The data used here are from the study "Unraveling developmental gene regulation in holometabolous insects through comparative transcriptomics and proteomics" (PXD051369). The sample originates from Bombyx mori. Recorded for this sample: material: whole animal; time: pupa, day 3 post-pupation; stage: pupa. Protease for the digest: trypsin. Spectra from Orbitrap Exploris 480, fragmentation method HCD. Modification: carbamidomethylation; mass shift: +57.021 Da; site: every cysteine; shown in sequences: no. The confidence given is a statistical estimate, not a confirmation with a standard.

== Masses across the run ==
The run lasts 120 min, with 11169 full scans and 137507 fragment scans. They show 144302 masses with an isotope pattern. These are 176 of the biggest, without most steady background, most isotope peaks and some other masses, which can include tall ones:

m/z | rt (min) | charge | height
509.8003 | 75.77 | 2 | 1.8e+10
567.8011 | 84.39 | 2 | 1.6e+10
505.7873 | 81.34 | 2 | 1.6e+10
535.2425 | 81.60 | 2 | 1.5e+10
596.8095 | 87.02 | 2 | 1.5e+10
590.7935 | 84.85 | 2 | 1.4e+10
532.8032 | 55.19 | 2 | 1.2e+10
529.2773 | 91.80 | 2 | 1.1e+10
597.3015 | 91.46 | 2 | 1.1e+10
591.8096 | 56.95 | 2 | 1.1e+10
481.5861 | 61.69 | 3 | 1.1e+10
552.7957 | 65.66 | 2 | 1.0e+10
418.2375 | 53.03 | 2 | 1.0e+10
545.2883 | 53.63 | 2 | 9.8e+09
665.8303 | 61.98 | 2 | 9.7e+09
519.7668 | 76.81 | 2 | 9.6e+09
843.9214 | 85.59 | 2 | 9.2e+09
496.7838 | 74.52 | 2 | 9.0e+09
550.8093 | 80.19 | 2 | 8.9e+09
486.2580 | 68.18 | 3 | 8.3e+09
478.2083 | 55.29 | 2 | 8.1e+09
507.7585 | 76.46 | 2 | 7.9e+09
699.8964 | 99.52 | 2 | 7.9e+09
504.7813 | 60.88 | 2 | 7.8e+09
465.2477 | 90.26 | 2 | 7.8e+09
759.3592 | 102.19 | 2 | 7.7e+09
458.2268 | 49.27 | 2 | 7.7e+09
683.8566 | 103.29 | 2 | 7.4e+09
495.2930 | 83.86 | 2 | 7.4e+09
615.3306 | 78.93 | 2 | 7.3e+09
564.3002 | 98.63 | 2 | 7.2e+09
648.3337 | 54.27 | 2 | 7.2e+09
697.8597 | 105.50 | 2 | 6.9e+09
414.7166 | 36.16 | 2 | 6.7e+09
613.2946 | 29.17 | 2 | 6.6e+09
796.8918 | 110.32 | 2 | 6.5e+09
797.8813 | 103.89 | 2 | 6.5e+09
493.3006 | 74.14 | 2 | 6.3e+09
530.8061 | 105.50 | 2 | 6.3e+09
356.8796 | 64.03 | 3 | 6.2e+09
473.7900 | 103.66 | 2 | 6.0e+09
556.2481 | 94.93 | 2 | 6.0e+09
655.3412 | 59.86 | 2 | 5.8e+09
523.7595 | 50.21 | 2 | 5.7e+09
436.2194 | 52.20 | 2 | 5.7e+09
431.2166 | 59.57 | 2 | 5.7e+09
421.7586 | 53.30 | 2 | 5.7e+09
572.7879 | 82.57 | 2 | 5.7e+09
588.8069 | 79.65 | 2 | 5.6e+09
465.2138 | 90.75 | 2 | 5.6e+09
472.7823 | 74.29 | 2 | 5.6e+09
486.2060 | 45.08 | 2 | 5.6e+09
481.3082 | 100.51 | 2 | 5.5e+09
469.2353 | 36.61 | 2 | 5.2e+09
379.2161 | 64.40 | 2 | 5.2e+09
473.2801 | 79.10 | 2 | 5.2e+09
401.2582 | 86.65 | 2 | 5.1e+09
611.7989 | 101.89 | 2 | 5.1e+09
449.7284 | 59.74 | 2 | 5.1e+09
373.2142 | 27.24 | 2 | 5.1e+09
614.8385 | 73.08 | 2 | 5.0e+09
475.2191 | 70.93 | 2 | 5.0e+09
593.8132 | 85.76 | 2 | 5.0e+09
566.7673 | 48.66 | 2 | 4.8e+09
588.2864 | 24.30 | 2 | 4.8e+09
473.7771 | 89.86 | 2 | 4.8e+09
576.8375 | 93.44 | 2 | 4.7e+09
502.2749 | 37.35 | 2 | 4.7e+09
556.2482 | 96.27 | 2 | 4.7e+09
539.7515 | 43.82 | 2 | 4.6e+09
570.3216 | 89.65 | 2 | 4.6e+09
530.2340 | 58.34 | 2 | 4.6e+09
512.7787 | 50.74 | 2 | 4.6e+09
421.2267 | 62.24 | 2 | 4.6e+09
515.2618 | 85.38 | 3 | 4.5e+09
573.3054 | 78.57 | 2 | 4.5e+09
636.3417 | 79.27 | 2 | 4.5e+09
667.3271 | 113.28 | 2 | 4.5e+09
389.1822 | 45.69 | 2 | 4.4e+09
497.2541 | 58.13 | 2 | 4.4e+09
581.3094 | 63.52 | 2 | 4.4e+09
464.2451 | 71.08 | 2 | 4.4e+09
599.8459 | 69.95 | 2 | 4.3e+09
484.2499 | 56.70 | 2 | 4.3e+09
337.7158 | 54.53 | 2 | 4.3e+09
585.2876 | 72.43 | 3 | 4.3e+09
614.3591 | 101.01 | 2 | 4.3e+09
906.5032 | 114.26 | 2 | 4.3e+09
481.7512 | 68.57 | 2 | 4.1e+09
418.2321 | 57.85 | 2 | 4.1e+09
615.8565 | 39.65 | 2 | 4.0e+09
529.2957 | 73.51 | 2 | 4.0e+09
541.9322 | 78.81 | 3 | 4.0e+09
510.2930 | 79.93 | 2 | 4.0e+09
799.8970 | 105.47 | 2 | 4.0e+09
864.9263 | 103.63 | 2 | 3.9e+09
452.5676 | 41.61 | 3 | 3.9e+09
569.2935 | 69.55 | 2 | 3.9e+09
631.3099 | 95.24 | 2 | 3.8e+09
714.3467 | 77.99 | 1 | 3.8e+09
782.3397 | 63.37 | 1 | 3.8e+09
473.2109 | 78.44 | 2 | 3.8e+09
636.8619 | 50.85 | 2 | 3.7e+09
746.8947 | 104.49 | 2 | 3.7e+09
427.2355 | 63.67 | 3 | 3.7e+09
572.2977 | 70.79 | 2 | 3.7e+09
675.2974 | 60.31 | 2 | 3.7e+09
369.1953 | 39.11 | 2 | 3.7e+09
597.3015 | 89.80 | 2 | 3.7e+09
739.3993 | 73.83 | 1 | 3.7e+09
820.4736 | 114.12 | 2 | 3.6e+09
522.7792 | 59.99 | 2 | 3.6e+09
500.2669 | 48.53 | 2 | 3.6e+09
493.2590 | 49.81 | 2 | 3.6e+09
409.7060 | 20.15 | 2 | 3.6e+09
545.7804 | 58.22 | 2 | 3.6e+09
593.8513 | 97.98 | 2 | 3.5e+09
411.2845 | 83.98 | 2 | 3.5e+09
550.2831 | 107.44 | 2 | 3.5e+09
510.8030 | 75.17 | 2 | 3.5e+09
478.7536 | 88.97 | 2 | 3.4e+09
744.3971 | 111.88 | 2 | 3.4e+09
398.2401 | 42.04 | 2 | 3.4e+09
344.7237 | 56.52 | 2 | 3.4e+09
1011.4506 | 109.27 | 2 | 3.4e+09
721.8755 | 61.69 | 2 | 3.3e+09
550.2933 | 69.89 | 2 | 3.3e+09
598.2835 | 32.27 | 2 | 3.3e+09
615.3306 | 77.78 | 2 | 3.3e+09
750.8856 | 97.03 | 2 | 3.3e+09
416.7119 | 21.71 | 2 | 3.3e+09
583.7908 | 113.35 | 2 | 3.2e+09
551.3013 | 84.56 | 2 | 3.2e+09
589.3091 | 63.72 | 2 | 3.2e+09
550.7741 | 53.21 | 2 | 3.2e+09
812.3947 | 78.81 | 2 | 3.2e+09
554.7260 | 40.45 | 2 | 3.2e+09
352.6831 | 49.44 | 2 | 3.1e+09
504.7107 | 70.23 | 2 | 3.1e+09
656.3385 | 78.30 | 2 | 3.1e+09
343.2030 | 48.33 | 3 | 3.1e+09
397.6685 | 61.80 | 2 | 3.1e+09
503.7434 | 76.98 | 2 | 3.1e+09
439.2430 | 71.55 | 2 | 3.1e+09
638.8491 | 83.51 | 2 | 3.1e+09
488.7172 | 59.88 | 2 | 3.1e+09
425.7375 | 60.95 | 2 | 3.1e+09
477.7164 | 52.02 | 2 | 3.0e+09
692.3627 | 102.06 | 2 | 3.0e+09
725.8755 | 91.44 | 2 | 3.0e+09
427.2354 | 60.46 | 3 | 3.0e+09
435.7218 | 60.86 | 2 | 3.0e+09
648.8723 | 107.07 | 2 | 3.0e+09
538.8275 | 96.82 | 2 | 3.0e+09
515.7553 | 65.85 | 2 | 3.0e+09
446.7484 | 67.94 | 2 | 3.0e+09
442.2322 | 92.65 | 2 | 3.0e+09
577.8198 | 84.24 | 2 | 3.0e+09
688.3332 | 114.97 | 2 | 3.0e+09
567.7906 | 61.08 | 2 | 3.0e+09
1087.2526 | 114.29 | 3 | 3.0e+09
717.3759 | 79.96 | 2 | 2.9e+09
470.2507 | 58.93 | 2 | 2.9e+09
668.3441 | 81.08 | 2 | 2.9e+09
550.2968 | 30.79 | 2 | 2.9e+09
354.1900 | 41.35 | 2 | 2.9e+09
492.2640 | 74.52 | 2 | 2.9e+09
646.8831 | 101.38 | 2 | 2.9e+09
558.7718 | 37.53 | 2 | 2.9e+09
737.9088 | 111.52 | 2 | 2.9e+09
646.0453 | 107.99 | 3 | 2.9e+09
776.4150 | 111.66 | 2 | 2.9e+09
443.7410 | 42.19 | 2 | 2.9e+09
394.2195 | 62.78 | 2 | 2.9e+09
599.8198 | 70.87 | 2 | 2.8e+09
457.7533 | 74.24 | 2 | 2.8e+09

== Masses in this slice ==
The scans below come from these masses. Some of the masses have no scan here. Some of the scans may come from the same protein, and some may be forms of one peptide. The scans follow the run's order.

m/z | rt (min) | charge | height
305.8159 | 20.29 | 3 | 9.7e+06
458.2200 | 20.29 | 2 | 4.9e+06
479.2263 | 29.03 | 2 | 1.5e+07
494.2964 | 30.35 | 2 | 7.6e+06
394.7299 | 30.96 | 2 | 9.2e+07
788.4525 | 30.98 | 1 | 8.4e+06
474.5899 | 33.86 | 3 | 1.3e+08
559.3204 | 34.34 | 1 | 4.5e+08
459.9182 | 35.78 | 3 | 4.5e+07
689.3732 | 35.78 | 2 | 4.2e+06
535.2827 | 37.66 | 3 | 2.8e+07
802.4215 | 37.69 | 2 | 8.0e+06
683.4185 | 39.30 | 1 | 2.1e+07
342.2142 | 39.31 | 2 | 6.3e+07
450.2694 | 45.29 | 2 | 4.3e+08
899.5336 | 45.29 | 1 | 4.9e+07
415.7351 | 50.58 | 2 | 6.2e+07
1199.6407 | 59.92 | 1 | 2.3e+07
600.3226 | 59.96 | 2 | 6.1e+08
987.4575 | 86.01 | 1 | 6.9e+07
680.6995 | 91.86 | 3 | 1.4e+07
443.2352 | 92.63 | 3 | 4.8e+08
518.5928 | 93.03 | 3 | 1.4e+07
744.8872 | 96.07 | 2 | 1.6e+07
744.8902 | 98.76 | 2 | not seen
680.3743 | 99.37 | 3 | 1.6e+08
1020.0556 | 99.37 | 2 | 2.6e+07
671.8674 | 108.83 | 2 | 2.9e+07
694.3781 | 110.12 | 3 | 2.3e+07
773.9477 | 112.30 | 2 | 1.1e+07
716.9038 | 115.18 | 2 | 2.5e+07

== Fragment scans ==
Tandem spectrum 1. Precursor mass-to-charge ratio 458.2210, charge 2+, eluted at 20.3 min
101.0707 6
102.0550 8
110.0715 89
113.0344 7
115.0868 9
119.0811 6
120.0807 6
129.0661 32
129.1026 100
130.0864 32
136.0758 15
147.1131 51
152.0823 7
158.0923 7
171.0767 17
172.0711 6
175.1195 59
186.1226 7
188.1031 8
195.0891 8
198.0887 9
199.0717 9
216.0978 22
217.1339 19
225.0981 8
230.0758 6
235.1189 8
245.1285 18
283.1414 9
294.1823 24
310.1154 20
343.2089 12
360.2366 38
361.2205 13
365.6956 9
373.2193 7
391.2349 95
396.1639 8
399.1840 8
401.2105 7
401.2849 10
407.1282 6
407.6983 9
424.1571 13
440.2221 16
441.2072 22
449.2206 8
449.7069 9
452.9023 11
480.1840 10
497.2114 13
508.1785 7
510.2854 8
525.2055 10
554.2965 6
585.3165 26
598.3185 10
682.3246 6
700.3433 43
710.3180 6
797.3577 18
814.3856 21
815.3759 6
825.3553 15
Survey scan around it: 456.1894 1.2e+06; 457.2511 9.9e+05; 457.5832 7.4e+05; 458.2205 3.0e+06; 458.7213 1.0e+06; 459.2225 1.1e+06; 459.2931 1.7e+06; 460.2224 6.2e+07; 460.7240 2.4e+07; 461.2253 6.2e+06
Peptide candidates:
  TNDGHPFK: near certain
Source protein: Reticulon-like protein (A0A8R2M013)
What each peak is: 129.10 = y1-H2O; 391.23 = y3; 110.07 = immonium H; 147.11 = y1; 700.34 = y6; 130.09 = y1-NH3; 585.32 = y5; 294.18 = y2; 216.10 = b2; 814.39 = y7; 310.12 = internal DGH; 217.13 = internal PF-CO; 245.13 = internal PF; 797.36 = y7-NH3; 424.16 = internal NDGH; 497.21 = a5; 525.21 = b5; 198.09 = b2-H2O; 407.70 = y7++; 449.71 = prec-NH3++; 199.07 = b2-NH3; 188.10 = a2; 399.18 = y7-NH3++; 235.12 = internal HP; 510.29 = y4-H2O; 195.09 = internal GH; 508.18 = b5-NH3; 120.08 = immonium F; 230.08 = internal ND

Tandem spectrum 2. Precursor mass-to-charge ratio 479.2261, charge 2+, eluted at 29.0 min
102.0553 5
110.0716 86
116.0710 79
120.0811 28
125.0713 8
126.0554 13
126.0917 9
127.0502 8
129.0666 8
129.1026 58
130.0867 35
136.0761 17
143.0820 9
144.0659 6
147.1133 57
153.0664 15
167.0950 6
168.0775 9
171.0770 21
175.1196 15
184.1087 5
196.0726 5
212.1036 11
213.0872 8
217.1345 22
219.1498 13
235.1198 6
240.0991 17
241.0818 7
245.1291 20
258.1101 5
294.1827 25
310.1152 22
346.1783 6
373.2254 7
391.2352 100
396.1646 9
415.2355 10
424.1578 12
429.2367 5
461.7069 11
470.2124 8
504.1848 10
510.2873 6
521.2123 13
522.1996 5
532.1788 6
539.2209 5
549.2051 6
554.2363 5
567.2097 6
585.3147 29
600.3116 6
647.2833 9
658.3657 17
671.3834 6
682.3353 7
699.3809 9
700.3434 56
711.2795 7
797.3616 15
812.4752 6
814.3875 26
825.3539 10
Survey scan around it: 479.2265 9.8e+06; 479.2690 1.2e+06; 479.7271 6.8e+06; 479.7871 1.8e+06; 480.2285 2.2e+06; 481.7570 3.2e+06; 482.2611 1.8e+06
Compared with scan 1, this peptide measures about 42.01 Da heavier. Recurring here: scan 1's y1, y2, y3, y5, y6 and y7. Moved by the same mass: that scan's b2 to 258.11.
Peptide candidates:
  [+42.0106]-TNDGHPFK: very likely
Source protein: Reticulon-like protein (A0A8R2M013)
What each peak is: 391.24 = y3; 110.07 = immonium H; 116.07 = a1; 129.10 = y1-H2O; 147.11 = y1; 700.34 = y6; 130.09 = y1-NH3; 585.31 = y5; 120.08 = immonium F; 814.39 = y7; 294.18 = y2; 217.13 = internal PF-CO; 310.12 = internal DGH; 245.13 = internal PF; 240.10 = b2-H2O; 797.36 = y7-NH3; 424.16 = internal NDGH; 241.08 = b2-NH3; 682.34 = y6-H2O; 373.23 = y3-H2O; 235.12 = internal HP; 510.29 = y4-H2O; 144.07 = b1; 549.21 = b5-H2O; 258.11 = b2

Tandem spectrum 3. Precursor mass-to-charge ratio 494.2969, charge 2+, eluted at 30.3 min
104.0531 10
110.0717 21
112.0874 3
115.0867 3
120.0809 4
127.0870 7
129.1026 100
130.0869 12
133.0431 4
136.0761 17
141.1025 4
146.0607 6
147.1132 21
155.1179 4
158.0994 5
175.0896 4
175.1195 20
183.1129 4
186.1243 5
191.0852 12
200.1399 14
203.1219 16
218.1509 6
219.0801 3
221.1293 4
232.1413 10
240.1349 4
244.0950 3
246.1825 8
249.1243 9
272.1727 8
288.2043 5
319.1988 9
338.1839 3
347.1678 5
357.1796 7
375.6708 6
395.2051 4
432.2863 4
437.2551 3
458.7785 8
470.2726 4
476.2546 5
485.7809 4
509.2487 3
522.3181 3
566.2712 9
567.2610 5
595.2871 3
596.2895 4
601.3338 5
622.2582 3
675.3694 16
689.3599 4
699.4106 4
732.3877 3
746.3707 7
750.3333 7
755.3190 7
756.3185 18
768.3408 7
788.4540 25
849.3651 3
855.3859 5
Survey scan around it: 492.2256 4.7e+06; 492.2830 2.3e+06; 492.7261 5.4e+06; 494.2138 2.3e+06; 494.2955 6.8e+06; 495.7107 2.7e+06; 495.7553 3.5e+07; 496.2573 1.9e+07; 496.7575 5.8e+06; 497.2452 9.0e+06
Peptide candidates:
  AKINEITAK: near certain
Source protein: Reticulon-like protein (A0A8R2M013)
What each peak is: 129.10 = y1-H2O; 788.45 = y7; 147.11 = y1; 675.37 = y6; 200.14 = b2; 130.09 = y1-NH3; 319.20 = y3; 458.78 = y8++; 357.18 = internal INE; 218.15 = y2; 485.78 = prec-NH3++; 183.11 = b2-NH3; 432.29 = y4

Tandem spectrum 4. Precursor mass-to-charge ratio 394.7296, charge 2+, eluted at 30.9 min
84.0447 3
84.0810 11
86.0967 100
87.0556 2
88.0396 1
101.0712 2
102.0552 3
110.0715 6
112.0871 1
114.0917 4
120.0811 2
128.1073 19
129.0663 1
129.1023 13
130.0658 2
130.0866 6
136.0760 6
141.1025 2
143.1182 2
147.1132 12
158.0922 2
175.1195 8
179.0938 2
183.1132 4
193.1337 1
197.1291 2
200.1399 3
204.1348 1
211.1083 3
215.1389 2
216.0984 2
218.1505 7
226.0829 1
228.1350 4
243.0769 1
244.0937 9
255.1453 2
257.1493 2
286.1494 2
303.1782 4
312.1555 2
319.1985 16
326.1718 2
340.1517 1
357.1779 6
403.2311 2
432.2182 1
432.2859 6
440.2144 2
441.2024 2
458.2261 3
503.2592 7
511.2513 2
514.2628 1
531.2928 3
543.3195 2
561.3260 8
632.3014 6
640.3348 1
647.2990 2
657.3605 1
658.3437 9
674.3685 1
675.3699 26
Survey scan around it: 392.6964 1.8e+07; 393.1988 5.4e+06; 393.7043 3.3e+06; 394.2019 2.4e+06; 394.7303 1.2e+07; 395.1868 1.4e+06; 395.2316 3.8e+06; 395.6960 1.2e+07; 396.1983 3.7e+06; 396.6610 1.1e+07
Compared with scan 3, the neutral mass is about 199.13 Da lighter. The peaks in common include that scan's y1, y2, y3, y4 and y6.
Peptide candidates:
  INEITAK: near certain
Source protein: Reticulon-like protein (A0A8R2M013)
What each peak is: 86.10 = immonium L/I; 675.37 = y6; 319.20 = y3; 129.10 = y1-H2O; 147.11 = y1; 84.08 = immonium K-NH3; 658.34 = y6-NH3; 244.09 = internal NE; 561.33 = y5; 218.15 = y2; 130.09 = y1-NH3; 357.18 = b3; 432.29 = y4; 228.14 = b2; 200.14 = a2; 458.23 = internal NEIT; 211.11 = b2-NH3; 102.06 = immonium E; 84.04 = immonium E-H2O; 215.14 = internal IT; 543.32 = y5-H2O; 87.06 = immonium N; 197.13 = internal IT-H2O; 216.10 = internal NE-CO; 340.15 = b3-NH3; 657.36 = y6-H2O; 226.08 = internal NE-H2O

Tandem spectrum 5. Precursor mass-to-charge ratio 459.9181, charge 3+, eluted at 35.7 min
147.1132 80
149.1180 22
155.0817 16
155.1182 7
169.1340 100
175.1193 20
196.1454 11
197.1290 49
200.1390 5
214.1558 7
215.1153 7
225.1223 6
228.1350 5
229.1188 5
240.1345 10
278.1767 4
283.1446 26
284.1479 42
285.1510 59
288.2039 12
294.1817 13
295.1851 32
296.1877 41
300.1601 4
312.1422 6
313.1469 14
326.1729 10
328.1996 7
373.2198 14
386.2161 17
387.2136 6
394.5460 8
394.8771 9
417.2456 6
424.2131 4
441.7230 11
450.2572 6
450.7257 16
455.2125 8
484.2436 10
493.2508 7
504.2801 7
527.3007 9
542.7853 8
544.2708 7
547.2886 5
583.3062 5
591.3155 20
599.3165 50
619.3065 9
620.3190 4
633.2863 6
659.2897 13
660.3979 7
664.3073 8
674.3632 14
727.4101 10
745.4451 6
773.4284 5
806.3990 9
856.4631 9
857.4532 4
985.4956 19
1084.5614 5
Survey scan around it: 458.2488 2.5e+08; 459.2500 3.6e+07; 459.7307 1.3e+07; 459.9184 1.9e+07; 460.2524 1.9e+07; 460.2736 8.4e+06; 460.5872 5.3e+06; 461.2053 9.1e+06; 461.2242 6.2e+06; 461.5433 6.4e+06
Peptide candidates:
  PVPVEEKPEPTR: near certain
Source protein: Reticulon-like protein (A0A8R2M013)
What each peak is: 169.13 = a2; 599.32 = y5; 197.13 = b2; 591.32 = y10++; 175.12 = y1; 985.50 = y8; 373.22 = y3; 294.18 = b3; 326.17 = internal PVE; 727.41 = y6; 484.24 = internal EEKP; 394.88 = y10+++ isotope; 455.21 = internal PVEE; 394.55 = y10+++; 542.79 = y9++; 504.28 = b5-H2O; 493.25 = y8++; 583.31 = internal PVEEK; 1084.56 = y9; 300.16 = y5++

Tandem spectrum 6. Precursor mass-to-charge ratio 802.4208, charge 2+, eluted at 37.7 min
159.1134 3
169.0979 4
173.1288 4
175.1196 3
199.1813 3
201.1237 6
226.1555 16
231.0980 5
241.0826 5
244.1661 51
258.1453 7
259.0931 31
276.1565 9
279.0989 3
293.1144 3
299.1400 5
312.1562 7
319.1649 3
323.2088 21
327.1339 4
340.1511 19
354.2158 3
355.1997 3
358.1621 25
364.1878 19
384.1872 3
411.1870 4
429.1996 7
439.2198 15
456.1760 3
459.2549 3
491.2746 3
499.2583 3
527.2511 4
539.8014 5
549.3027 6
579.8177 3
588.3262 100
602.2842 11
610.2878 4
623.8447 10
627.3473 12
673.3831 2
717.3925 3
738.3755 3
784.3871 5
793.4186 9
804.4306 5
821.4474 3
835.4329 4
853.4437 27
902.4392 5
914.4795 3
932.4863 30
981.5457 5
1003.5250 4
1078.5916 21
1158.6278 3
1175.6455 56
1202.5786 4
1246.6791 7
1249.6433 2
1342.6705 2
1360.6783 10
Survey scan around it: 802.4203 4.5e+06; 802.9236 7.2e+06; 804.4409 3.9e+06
Peptide candidates:
  EEVAPPKPEPASQPK: near certain
Source protein: Reticulon-like protein (A0A8R2M013)
What each peak is: 588.33 = y11++; 1175.65 = y11; 244.17 = y2; 259.09 = b2; 853.44 = y8; 358.16 = b3; 1078.59 = y10; 323.21 = internal PPK; 340.15 = b3-H2O; 226.16 = y2-H2O; 627.35 = y6; 623.84 = y12++; 1360.68 = b13; 793.42 = prec-H2O++; 1246.68 = y12; 429.20 = b4; 549.30 = internal PPKPE; 231.10 = a2; 241.08 = b2-H2O; 981.55 = y9; 539.80 = y10++; 610.29 = internal PEPASQ; 169.10 = internal AP; 411.19 = b4-H2O; 835.43 = y8-H2O; 1158.63 = y11-NH3; 355.20 = y3-NH3; 579.82 = y11-NH3++; 738.38 = y7-H2O; 491.27 = y9++; 354.22 = y3-H2O; 459.25 = y4; 384.19 = internal PASQ; 1342.67 = b13-H2O; 673.38 = y13++

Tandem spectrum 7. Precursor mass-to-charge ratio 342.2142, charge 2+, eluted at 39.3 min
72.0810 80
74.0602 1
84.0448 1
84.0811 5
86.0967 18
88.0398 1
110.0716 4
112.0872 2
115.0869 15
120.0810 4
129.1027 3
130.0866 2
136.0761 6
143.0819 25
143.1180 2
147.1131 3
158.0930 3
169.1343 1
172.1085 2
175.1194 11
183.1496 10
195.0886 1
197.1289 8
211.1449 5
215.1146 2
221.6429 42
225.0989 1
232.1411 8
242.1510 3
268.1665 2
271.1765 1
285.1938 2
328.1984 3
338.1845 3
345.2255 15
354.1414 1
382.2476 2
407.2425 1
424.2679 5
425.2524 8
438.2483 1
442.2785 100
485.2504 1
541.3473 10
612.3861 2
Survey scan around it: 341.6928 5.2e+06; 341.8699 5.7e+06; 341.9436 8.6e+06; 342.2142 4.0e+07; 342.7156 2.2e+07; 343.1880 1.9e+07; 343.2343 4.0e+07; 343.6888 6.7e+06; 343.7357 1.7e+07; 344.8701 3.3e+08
Peptide candidates:
  AAVPLGR: near certain
Source protein: Reticulon-like protein (A0A8R2M013)
What each peak is: 442.28 = y4; 72.08 = immonium V; 221.64 = y4++; 143.08 = b2; 86.10 = immonium L/I; 115.09 = a2; 345.23 = y3; 175.12 = y1; 541.35 = y5; 183.15 = internal PL-CO; 425.25 = y4-NH3; 232.14 = y2; 197.13 = internal VP; 211.14 = internal PL; 424.27 = y4-H2O; 242.15 = b3; 158.09 = y1-NH3; 328.20 = y3-NH3; 612.39 = y6; 215.11 = y2-NH3; 112.09 = immonium R-NH3; 268.17 = internal AVP; 169.13 = internal VP-CO; 271.18 = y5++

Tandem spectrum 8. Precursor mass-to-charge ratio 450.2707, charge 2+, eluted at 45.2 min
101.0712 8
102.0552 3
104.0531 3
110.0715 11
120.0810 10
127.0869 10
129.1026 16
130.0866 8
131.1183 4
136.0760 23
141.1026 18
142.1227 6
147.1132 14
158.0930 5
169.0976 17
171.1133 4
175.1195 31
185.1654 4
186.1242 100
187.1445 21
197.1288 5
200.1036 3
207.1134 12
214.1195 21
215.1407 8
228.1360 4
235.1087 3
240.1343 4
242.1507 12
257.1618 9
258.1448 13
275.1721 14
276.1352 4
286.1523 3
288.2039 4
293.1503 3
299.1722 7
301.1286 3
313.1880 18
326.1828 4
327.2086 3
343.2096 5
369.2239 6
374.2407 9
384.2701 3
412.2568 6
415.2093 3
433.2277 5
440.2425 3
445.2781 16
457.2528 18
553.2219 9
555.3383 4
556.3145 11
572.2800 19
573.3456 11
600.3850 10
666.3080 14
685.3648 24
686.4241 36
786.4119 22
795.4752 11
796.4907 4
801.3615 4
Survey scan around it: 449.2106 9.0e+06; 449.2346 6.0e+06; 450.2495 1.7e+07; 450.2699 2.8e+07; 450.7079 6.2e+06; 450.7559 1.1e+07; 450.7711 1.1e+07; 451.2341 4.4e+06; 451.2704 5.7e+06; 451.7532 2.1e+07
Peptide candidates:
  NVLQAVQK: near certain
Source protein: Reticulon-like protein (A0A8R2M013)
What each peak is: 186.12 = a2; 686.42 = y6; 214.12 = b2; 313.19 = internal LQA; 129.10 = y1-H2O; 445.28 = y4; 147.11 = y1; 275.17 = y2; 258.14 = y2-NH3; 556.31 = y5-NH3; 374.24 = y3; 257.16 = y2-H2O; 130.09 = y1-NH3; 101.07 = immonium Q; 299.17 = internal QAV; 412.26 = internal VLQA
Another precursor seems to contribute: ITIDNPAR (2+), giving 175.12 = y1; 215.14 = b2; 343.21 = y3; 457.25 = y4; 572.28 = y5; 685.36 = y6; 786.41 = y7

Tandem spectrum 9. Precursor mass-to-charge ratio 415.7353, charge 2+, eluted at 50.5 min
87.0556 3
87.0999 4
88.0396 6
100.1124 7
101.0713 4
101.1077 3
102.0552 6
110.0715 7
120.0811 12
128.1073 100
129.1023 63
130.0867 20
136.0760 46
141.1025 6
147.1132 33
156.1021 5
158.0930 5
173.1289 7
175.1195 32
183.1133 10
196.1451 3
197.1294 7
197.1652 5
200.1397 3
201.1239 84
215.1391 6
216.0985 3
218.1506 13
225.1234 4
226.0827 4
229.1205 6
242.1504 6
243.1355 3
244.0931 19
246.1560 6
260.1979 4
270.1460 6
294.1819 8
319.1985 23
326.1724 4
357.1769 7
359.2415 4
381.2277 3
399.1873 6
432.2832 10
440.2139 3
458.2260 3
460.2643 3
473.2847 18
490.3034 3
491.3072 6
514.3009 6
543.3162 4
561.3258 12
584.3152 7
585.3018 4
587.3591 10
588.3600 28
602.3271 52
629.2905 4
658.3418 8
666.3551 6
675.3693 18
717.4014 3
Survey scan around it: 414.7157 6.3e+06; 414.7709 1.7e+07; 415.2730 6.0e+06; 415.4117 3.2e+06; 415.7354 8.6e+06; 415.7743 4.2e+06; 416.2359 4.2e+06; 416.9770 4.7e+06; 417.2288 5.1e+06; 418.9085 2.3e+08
Compared with scan 4, this peptide measures about 42.01 Da heavier. Shared peaks include scan 4's y1, y2, y3, y4, y5 and y6. Shifted by that mass: that scan's b2 to 270.15, b3 to 399.19.
Peptide candidates:
  [+42.0106]-INEITAK: very likely
Source protein: Reticulon-like protein (A0A8R2M013)
What each peak is: 128.11 = a1; 201.12 = y2-NH3; 129.10 = y1-H2O; 147.11 = y1; 319.20 = y3; 130.09 = y1-NH3; 244.09 = internal NE; 675.37 = y6; 218.15 = y2; 561.33 = y5; 432.28 = y4; 658.34 = y6-NH3; 357.18 = internal NEI; 197.13 = internal IT-H2O; 215.14 = internal IT; 270.15 = b2; 102.06 = immonium E; 242.15 = a2; 399.19 = b3; 156.10 = b1; 225.12 = internal EI-H2O; 226.08 = internal NE-H2O; 543.32 = y5-H2O; 200.14 = y2-H2O; 101.11 = immonium K; 458.23 = internal NEIT; 216.10 = internal NE-CO; 243.14 = internal EI; 87.06 = immonium N

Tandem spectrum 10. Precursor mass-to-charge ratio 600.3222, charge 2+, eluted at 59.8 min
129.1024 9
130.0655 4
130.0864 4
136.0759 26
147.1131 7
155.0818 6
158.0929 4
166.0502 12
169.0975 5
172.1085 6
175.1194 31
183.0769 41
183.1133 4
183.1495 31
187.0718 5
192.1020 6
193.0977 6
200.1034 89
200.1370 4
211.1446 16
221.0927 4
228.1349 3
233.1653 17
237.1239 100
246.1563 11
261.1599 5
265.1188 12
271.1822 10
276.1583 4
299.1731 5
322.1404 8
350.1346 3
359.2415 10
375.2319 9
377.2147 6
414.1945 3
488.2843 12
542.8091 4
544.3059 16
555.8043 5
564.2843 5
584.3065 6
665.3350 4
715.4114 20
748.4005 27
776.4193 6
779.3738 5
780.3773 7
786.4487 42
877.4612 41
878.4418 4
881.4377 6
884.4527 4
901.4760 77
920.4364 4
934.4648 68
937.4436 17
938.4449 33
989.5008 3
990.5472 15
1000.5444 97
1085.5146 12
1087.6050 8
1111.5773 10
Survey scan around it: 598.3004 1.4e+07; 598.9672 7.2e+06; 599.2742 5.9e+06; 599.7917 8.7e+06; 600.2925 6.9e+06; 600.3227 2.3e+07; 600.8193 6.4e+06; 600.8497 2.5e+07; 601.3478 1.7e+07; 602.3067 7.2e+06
Peptide candidates:
  AQVDANLELAR: near certain
Source protein: Reticulon-like protein (A0A8R2M013)
What each peak is: 1000.54 = y9; 200.10 = b2; 901.48 = y8; 786.45 = y7; 183.08 = b2-NH3; 175.12 = y1; 715.41 = y6; 488.28 = y4; 246.16 = y2; 359.24 = y3; 1111.58 = y10-NH3; 172.11 = a2; 299.17 = b3; 187.07 = internal DA; 555.80 = y10-H2O++; 884.45 = y8-NH3; 158.09 = y1-NH3; 228.13 = internal QV
Another precursor seems to contribute: IPITSNSIVEK (2+), giving 147.11 = y1; 211.14 = b2; 276.16 = y2; 776.42 = y7; 877.46 = y8; 990.55 = y9; 1087.61 = y10

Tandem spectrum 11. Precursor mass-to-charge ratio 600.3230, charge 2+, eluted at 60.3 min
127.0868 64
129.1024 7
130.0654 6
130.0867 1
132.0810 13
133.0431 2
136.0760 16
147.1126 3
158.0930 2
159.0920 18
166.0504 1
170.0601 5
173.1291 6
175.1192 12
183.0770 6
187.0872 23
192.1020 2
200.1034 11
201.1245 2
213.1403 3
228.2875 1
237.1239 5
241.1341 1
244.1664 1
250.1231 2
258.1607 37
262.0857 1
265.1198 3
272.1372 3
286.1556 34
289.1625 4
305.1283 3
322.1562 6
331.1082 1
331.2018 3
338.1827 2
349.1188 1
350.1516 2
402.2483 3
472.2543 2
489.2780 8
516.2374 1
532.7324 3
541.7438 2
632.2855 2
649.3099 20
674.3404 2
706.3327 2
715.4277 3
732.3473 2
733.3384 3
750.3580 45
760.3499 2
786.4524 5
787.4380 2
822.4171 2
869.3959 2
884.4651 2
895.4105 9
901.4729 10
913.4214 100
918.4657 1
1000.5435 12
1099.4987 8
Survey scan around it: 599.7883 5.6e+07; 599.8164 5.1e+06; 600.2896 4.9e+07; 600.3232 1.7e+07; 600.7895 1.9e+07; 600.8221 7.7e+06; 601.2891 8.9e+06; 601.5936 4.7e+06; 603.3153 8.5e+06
Same precursor as scan 10. The peaks in common include that scan's b2, y1, y7, y8 and y9.
Peptide candidates:
  AQVDANLELAR: very likely
Source protein: Reticulon-like protein (A0A8R2M013)
What each peak is: 1000.54 = y9; 175.12 = y1; 200.10 = b2; 901.47 = y8; 183.08 = b2-NH3; 786.45 = y7; 158.09 = y1-NH3
Another precursor seems to contribute: VWYTCSINR (2+), giving 286.16 = b2; 289.16 = y2; 402.25 = y3; 489.28 = y4; 649.31 = y5; 750.36 = y6; 913.42 = y7; 1099.50 = y8

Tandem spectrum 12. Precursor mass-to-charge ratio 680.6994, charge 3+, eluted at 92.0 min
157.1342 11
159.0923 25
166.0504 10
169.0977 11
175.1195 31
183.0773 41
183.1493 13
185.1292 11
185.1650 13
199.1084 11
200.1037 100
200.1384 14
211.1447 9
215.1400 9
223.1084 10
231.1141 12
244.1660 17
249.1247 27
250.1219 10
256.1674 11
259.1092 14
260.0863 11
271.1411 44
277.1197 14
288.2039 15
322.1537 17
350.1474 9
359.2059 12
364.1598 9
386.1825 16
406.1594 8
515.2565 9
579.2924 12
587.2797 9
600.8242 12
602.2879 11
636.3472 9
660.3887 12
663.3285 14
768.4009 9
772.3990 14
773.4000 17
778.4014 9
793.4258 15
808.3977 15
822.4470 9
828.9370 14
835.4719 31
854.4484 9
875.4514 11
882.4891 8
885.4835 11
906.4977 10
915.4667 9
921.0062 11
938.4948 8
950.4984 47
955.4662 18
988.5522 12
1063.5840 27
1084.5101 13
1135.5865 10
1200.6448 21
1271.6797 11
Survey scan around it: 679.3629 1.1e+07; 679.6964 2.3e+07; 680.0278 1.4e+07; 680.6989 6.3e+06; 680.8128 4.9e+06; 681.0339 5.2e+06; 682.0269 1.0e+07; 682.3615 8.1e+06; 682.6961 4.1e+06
Peptide candidates:
  AQALAAAATAHLN[+0.9840]AALYELR: near certain
Source protein: Reticulon-like protein (A0A8R2M013)
What each peak is: 200.10 = b2; 950.50 = y8; 271.14 = b3; 183.08 = b2-NH3; 835.47 = y7; 175.12 = y1; 1063.58 = y9; 1200.64 = y10; 288.20 = y2; 793.43 = y15++; 828.94 = y16++; 600.82 = y10++; 1271.68 = y11; 921.01 = y18++; 256.17 = internal ALA; 885.48 = y17++; 185.13 = internal AL; 157.13 = internal AL-CO; 636.35 = y11++; 822.45 = b10-H2O

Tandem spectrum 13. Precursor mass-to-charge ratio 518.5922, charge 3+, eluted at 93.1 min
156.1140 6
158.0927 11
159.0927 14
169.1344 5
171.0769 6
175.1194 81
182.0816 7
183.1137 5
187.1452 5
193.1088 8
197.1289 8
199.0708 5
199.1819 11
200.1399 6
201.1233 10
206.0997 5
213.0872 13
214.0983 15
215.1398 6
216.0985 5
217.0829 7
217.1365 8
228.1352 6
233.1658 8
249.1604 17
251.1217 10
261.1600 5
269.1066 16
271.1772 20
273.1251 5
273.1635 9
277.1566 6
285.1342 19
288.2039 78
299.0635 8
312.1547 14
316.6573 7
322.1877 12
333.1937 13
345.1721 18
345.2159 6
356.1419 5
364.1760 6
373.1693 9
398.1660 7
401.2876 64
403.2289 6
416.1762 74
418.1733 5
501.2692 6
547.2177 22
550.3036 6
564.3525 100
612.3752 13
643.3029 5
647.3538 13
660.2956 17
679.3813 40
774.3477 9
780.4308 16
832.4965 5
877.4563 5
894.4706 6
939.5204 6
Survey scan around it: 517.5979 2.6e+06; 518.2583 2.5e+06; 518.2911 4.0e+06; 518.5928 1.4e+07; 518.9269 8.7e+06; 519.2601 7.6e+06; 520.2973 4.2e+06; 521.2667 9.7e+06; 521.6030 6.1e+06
Peptide candidates:
  MFHMLNTDYILR: near certain
Source protein: TIP41-like protein (A0A8R2M0A0)
What each peak is: 564.35 = y4; 175.12 = y1; 288.20 = y2; 416.18 = b3; 401.29 = y3; 679.38 = y5; 547.22 = b4; 271.18 = y2-NH3; 285.13 = internal FH; 660.30 = b5; 249.16 = internal YI-CO; 780.43 = y6; 269.11 = internal HM; 158.09 = y1-NH3; 251.12 = a2; 774.35 = b6; 398.17 = b3-H2O; 217.08 = internal TD; 277.16 = internal YI; 200.14 = internal LN-CO; 894.47 = y7; 228.14 = internal LN; 199.07 = internal TD-H2O; 216.10 = internal NT

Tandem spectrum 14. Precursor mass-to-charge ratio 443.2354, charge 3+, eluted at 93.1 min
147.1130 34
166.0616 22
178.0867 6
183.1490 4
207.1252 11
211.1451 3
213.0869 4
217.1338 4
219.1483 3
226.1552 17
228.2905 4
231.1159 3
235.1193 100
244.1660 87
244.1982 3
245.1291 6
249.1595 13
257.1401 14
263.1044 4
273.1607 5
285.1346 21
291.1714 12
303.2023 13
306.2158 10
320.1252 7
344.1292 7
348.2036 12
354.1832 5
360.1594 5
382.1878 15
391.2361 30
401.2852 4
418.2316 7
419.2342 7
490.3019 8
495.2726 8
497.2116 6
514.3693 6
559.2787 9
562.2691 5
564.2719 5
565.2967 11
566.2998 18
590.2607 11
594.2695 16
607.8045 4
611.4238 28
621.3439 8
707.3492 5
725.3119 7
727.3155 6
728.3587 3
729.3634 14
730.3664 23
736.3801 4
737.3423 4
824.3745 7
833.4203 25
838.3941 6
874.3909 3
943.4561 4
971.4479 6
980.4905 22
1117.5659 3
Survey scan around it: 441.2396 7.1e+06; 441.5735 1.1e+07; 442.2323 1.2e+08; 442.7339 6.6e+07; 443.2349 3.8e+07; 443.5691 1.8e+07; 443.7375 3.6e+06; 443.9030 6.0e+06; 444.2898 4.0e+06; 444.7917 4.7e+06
Peptide candidates:
  IPHFPDMVFPK: near certain
Source protein: TIP41-like protein (A0A8R2M0A0)
What each peak is: 244.17 = y2; 147.11 = y1; 391.24 = y3; 833.42 = y7; 980.49 = y8; 226.16 = y2-H2O; 594.27 = internal PHFPD; 382.19 = internal PHF; 348.20 = b3; 559.28 = y9++; 621.34 = y5; 495.27 = b4; 490.30 = y4; 725.31 = internal PHFPDM; 344.13 = internal PDM; 838.39 = b7; 497.21 = internal HFPD; 707.35 = b6; 354.18 = b6++; 183.15 = a2; 607.80 = y10++; 736.38 = y6; 211.15 = b2; 1117.57 = y9

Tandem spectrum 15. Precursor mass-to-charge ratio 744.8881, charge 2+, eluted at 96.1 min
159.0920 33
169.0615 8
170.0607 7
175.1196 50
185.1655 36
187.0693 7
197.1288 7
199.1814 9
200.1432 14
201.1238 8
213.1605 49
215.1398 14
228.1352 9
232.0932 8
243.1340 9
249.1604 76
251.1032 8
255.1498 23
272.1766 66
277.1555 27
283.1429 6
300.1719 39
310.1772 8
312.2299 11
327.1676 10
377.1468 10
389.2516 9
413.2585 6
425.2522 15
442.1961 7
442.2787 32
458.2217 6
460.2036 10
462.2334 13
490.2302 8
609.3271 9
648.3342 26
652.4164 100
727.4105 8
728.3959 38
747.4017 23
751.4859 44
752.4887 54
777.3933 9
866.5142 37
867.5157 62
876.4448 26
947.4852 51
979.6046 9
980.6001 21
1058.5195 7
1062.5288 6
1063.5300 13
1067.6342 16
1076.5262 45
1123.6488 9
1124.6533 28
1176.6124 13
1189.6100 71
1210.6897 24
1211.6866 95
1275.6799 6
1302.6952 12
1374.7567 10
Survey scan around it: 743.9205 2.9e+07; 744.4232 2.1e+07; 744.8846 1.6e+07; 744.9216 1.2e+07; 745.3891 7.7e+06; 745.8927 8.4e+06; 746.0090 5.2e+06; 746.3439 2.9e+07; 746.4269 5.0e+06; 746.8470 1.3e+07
Peptide candidates:
  WLLEAEVSVSAER: near certain
Source protein: Reticulon-like protein (A0A8R2M013)
What each peak is: 1189.61 = y11; 272.18 = a2; 947.49 = y9; 175.12 = y1; 1076.53 = y10; 300.17 = b2; 159.09 = immonium W; 648.33 = y6; 876.44 = y8; 747.40 = y7; 462.23 = y4; 1302.70 = y12; 1058.52 = y10-H2O; 413.26 = b3

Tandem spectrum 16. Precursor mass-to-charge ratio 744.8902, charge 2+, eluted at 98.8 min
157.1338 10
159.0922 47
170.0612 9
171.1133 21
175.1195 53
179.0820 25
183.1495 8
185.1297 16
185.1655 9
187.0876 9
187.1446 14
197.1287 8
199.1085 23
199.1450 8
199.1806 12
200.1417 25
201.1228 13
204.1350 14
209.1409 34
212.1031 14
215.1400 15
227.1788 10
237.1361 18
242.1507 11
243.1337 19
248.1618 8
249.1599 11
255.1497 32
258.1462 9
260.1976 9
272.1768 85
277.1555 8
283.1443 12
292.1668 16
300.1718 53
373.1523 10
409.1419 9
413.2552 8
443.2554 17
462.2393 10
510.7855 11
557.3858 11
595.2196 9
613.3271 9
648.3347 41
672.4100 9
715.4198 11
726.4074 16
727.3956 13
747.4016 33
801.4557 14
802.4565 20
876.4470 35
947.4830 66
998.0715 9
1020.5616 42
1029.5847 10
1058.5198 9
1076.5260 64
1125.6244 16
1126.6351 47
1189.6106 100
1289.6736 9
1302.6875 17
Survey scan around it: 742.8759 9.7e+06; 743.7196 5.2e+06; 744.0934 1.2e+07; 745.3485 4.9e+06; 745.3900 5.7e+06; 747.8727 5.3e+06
The same precursor as scan 15, but 3 min later. Recurring here: that scan's y1, y6, y7, y8, y9, y10, y11 and y12.
Peptide candidates:
  WLLEAEVSVSAER: near certain
Source protein: Reticulon-like protein (A0A8R2M013)
What each peak is: 1189.61 = y11; 272.18 = a2; 947.48 = y9; 1076.53 = y10; 175.12 = y1; 300.17 = b2; 159.09 = immonium W; 648.33 = y6; 876.45 = y8; 747.40 = y7; 243.13 = internal LE; 1302.69 = y12; 215.14 = internal LE-CO; 1058.52 = y10-H2O; 258.15 = internal VSA; 413.26 = b3

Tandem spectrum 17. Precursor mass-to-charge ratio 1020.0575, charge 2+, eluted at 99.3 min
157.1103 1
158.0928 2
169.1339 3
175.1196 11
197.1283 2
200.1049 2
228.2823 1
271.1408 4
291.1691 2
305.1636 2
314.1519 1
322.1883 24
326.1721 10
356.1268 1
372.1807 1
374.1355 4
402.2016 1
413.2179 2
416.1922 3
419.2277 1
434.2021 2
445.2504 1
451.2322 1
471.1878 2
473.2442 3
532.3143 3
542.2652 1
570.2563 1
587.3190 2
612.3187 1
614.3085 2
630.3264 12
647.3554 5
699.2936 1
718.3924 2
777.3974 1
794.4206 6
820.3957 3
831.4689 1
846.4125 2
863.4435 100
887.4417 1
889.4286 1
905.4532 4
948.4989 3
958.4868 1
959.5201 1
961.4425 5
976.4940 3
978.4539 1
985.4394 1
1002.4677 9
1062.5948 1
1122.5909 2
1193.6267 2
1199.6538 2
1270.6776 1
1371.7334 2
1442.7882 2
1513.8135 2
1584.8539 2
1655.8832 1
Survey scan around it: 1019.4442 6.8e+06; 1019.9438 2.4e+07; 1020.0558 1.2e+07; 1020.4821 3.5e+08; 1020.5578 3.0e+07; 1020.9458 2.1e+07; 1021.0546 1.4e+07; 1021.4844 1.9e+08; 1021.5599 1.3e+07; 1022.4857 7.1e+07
Relative to scan 12, this peptide measures about 0.98 Da lighter. The peaks in common include that scan's b2, b3 and y1. Shifted by that mass: scan 12's y9 to 1062.59, y10 to 1199.65, y11 to 1270.68.
Peptide candidates:
  AQALAAAATAHLNAALYELR: very likely
Source protein: Reticulon-like protein (A0A8R2M013)
What each peak is: 175.12 = y1; 271.14 = b3; 1199.65 = y10; 1442.79 = y13; 1371.73 = y12; 158.09 = y1-NH3; 1513.81 = y14; 200.10 = b2; 1584.85 = y15; 959.52 = b11-H2O; 1062.59 = y9; 1270.68 = y11; 1655.88 = y16; 157.11 = y1-H2O
Another precursor seems to contribute: MNCM[+15.9949]EYAYQLWLQGSK (2+), giving 291.17 = y3; 419.23 = y4; 718.39 = y6; 831.47 = y7; 1122.59 = y9; 1193.63 = y10

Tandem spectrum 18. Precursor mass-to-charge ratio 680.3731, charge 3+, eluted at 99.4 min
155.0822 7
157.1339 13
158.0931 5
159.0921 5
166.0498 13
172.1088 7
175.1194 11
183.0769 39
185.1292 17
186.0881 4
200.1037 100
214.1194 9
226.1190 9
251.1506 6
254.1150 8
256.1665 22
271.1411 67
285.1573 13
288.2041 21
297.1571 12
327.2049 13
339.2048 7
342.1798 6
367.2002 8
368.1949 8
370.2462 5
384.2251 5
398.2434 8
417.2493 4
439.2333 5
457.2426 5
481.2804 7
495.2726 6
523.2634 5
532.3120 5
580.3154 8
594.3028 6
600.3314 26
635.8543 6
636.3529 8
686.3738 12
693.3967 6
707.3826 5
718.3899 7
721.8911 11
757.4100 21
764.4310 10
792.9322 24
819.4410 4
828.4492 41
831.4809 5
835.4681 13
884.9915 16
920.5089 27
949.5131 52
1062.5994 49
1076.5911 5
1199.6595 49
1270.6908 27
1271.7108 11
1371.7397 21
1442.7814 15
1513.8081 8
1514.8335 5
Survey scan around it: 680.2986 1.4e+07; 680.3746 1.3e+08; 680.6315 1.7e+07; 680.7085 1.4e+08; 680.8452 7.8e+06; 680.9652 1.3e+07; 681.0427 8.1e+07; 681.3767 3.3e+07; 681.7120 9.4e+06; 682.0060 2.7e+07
Same neutral mass as scan 17, in a different charge state and at about the same time. Recurring here: that scan's b3, y1, y9, y10, y11, y12, y13 and y14.
Peptide candidates:
  AQALAAAATAHLNAALYELR: near certain
Source protein: Reticulon-like protein (A0A8R2M013)
What each peak is: 200.10 = b2; 271.14 = b3; 949.51 = y8; 1199.66 = y10; 1062.60 = y9; 828.45 = y16++; 183.08 = b2-NH3; 1270.69 = y11; 920.51 = y18++; 600.33 = y10++; 792.93 = y15++; 256.17 = internal ALA; 1371.74 = y12; 757.41 = y14++; 288.20 = y2; 185.13 = internal AL; 884.99 = y17++; 1442.78 = y13; 327.20 = internal ALAA; 285.16 = internal AAAA; 835.47 = y7; 157.13 = internal AL-CO; 686.37 = y12++; 721.89 = y13++; 175.12 = y1; 764.43 = y6; 214.12 = internal AAA; 1513.81 = y14; 580.32 = y4; 636.35 = y11++ isotope; 367.20 = b4-NH3; 254.12 = b3-NH3; 172.11 = a2; 635.85 = y11++; 693.40 = y5; 251.15 = internal HL; 158.09 = y1-NH3; 384.23 = b4; 186.09 = internal NA; 819.44 = y16-H2O++; 417.25 = y3

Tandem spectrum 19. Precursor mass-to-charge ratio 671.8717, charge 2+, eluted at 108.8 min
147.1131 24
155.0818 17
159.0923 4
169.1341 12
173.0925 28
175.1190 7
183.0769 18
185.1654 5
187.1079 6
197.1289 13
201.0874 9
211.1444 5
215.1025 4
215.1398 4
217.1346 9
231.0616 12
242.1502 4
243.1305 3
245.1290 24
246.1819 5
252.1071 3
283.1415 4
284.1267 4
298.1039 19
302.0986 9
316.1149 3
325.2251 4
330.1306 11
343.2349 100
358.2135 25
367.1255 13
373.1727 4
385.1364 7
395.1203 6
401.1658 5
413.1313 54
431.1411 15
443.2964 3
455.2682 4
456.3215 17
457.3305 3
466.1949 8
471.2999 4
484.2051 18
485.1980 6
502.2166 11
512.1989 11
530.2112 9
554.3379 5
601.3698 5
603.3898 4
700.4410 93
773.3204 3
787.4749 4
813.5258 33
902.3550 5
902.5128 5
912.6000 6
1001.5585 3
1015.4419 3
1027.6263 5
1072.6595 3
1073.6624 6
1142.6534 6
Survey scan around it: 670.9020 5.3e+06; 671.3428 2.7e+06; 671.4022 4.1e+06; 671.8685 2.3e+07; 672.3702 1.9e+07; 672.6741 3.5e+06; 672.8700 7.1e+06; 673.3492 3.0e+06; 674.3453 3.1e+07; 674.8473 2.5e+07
Peptide candidates:
  EADDVIPFLPVK: very likely
Source protein: TIP41-like protein (A0A8R2M0A0)
What each peak is: 343.23 = y3; 700.44 = y6; 413.13 = b4-H2O; 813.53 = y7; 173.09 = a2; 358.21 = internal IPF; 147.11 = y1; 245.13 = internal PF; 298.10 = b3-H2O; 183.08 = b2-H2O; 456.32 = y4; 431.14 = b4; 197.13 = internal PV; 231.06 = internal DD; 169.13 = internal PV-CO; 330.13 = internal DDV; 512.20 = b5-H2O; 502.22 = a5; 530.21 = b5; 201.09 = b2; 302.10 = internal ADD; 217.13 = internal PF-CO; 1142.65 = y10; 187.11 = internal DV-CO; 912.60 = y8; 211.14 = internal IP; 401.17 = internal ADDV; 246.18 = y2; 1027.63 = y9; 554.34 = internal PFLPV; 603.39 = y5; 471.30 = internal IPFL; 325.23 = y3-H2O; 455.27 = internal PFLP; 215.10 = internal DV; 316.11 = b3

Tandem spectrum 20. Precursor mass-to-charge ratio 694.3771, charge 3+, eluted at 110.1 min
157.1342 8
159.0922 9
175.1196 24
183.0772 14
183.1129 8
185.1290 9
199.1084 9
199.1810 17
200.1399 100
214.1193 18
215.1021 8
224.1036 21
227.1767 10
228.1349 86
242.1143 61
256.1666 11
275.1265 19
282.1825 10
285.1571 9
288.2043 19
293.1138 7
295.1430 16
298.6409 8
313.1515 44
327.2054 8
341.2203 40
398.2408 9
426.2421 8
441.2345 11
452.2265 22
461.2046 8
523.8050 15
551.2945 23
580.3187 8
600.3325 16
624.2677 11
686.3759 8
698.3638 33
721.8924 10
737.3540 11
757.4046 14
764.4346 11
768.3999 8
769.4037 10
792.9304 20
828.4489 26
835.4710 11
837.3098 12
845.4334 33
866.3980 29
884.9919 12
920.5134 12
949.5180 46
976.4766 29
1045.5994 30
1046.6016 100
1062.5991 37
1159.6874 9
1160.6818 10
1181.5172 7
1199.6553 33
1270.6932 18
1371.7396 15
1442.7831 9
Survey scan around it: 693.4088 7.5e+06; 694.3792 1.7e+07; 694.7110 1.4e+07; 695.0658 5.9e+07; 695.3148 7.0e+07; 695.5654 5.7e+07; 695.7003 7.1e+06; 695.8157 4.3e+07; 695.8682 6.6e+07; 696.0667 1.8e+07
Against scan 17, this peptide measures about 42.01 Da heavier. The peaks in common include scan 17's y1, y9, y10, y11, y12 and y13. Shifted by that mass: that scan's b2 to 242.11, b3 to 313.15.
Peptide candidates:
  [+42.0106]-AQALAAAATAHLNAALYELR: likely
Source protein: Reticulon-like protein (A0A8R2M013), if the peptide is right
What each peak is: 242.11 = b2; 949.52 = y8; 313.15 = b3; 1062.60 = y9; 1199.66 = y10; 828.45 = y16++; 175.12 = y1; 224.10 = b2-H2O; 792.93 = y15++; 288.20 = y2; 214.12 = a2; 1270.69 = y11; 600.33 = y10++; 295.14 = b3-H2O; 1371.74 = y12; 920.51 = y18++; 884.99 = y17++; 764.43 = y6; 256.17 = internal ALA; 835.47 = y7; 721.89 = y13++; 1442.78 = y13; 285.16 = a3; 686.38 = y12++; 327.21 = internal ALAA

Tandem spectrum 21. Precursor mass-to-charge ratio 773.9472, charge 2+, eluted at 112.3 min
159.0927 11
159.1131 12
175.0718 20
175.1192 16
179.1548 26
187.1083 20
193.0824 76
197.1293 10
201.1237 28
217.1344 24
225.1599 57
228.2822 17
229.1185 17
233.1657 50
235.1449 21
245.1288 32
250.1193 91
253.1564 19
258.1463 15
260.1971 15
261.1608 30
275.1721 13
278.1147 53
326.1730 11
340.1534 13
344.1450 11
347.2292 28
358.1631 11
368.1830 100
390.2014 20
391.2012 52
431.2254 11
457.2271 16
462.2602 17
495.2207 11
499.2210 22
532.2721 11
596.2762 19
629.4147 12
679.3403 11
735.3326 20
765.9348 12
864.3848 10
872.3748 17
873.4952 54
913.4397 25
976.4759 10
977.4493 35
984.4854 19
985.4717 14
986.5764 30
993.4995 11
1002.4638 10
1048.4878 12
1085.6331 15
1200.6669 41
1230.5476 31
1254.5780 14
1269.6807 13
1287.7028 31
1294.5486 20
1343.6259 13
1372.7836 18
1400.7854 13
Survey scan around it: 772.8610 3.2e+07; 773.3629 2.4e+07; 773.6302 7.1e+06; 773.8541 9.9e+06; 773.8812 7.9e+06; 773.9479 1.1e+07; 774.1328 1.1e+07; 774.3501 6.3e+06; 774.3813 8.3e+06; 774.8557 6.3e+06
Peptide candidates:
  RLFLVEDLVDSLK: near certain
Source protein: Reticulon-like protein (A0A8R2M013)
What each peak is: 873.50 = b7; 1200.67 = b10; 1287.70 = b11; 986.58 = b8; 347.23 = y3; 1372.78 = y12-H2O; 462.26 = y4; 1085.63 = b9; 260.20 = y2; 1269.68 = b11-H2O; 1400.79 = b12; 629.41 = b5

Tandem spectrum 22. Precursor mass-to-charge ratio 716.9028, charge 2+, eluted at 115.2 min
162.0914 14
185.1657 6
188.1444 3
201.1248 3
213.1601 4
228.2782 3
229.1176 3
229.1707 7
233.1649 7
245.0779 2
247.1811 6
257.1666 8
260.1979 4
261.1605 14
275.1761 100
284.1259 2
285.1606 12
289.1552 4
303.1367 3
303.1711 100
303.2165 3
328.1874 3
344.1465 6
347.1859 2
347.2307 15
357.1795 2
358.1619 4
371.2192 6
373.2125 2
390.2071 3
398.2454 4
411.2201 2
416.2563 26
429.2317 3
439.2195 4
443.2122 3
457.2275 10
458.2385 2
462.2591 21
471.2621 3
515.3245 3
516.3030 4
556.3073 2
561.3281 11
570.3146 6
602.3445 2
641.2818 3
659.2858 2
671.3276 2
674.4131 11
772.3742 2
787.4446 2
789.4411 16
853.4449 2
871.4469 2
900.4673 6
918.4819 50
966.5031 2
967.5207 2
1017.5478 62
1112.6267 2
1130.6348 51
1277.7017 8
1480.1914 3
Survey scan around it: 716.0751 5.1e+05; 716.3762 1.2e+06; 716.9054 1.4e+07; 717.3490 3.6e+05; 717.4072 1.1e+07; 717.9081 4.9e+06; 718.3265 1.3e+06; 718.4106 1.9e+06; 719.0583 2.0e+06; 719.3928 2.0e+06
Against scan 21, the neutral mass is about 114.09 Da lighter. Shared peaks include scan 21's y2, y3 and y4. Shifted by that mass: that scan's b5 to 515.32 (b4 here).
Peptide candidates:
  [+42.0106]-LFLVEDLVDSLK: likely
Source protein: Reticulon-like protein (A0A8R2M013), if the peptide is right
What each peak is: 275.18 = a2; 303.17 = b2; 1017.55 = y9; 1130.63 = y10; 918.48 = y8; 416.26 = b3; 462.26 = y4; 789.44 = y7; 347.23 = y3; 261.16 = internal FL; 285.16 = b2-H2O; 561.33 = y5; 674.41 = y6; 1277.70 = y11; 233.16 = internal FL-CO; 900.47 = y8-H2O; 185.17 = internal LV-CO; 344.15 = internal VED; 213.16 = internal LV; 358.16 = internal EDL; 260.20 = y2; 398.25 = b3-H2O; 328.19 = internal DLV; 443.21 = internal DLVD; 229.12 = internal VE; 515.32 = b4; 201.12 = internal SL; 245.08 = internal ED; 1112.63 = y10-H2O

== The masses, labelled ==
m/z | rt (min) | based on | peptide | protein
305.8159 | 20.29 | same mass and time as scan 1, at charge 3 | TNDGHPFK | Reticulon-like protein (A0A8R2M013)
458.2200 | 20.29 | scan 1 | TNDGHPFK | Reticulon-like protein (A0A8R2M013)
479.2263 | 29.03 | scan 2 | [+42.0106]-TNDGHPFK | Reticulon-like protein (A0A8R2M013)
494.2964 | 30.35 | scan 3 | AKINEITAK | Reticulon-like protein (A0A8R2M013)
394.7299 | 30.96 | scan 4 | INEITAK | Reticulon-like protein (A0A8R2M013)
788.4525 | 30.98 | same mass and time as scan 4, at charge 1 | INEITAK | Reticulon-like protein (A0A8R2M013)
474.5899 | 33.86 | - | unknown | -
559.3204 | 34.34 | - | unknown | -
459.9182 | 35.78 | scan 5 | PVPVEEKPEPTR | Reticulon-like protein (A0A8R2M013)
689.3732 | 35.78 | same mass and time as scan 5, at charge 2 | PVPVEEKPEPTR | Reticulon-like protein (A0A8R2M013)
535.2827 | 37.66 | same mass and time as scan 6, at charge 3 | EEVAPPKPEPASQPK | Reticulon-like protein (A0A8R2M013)
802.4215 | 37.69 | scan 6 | EEVAPPKPEPASQPK | Reticulon-like protein (A0A8R2M013)
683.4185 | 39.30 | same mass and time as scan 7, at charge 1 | AAVPLGR | Reticulon-like protein (A0A8R2M013)
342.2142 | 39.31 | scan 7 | AAVPLGR | Reticulon-like protein (A0A8R2M013)
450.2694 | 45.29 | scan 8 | NVLQAVQK | Reticulon-like protein (A0A8R2M013)
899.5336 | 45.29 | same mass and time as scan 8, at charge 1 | NVLQAVQK | Reticulon-like protein (A0A8R2M013)
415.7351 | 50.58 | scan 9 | [+42.0106]-INEITAK | Reticulon-like protein (A0A8R2M013)
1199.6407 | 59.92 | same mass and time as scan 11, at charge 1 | AQVDANLELAR | Reticulon-like protein (A0A8R2M013)
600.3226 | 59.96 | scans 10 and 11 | AQVDANLELAR | Reticulon-like protein (A0A8R2M013)
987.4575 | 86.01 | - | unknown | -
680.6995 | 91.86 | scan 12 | AQALAAAATAHLN[+0.9840]AALYELR | Reticulon-like protein (A0A8R2M013)
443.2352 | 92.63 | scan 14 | IPHFPDMVFPK | TIP41-like protein (A0A8R2M0A0)
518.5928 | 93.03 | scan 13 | MFHMLNTDYILR | TIP41-like protein (A0A8R2M0A0)
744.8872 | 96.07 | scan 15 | WLLEAEVSVSAER | Reticulon-like protein (A0A8R2M013)
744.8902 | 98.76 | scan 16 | WLLEAEVSVSAER | Reticulon-like protein (A0A8R2M013)
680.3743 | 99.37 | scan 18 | AQALAAAATAHLNAALYELR | Reticulon-like protein (A0A8R2M013)
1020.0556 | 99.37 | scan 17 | AQALAAAATAHLNAALYELR | Reticulon-like protein (A0A8R2M013)
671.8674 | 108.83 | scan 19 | EADDVIPFLPVK | TIP41-like protein (A0A8R2M0A0)
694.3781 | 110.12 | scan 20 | [+42.0106]-AQALAAAATAHLNAALYELR (uncertain) | Reticulon-like protein (A0A8R2M013), if the peptide is right
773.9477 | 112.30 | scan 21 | RLFLVEDLVDSLK | Reticulon-like protein (A0A8R2M013)
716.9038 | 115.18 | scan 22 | [+42.0106]-LFLVEDLVDSLK (uncertain) | Reticulon-like protein (A0A8R2M013), if the peptide is right

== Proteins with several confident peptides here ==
- Scans 1, 2, 3, 4, 5, 6, 7, 8, 9, 10, 11, 12, 15, 16, 17, 18 and 21: 11 peptides of Reticulon-like protein (A0A8R2M013). These scans cover residues 172-198, 283-344, 384-403 and 406-412 of its 420 residues. Scans 20 and 22 may belong here too.
- Scans 13, 14 and 19: 3 peptides of TIP41-like protein (A0A8R2M0A0). These scans cover residues 65-75, 218-229 and 250-261 of its 274 residues.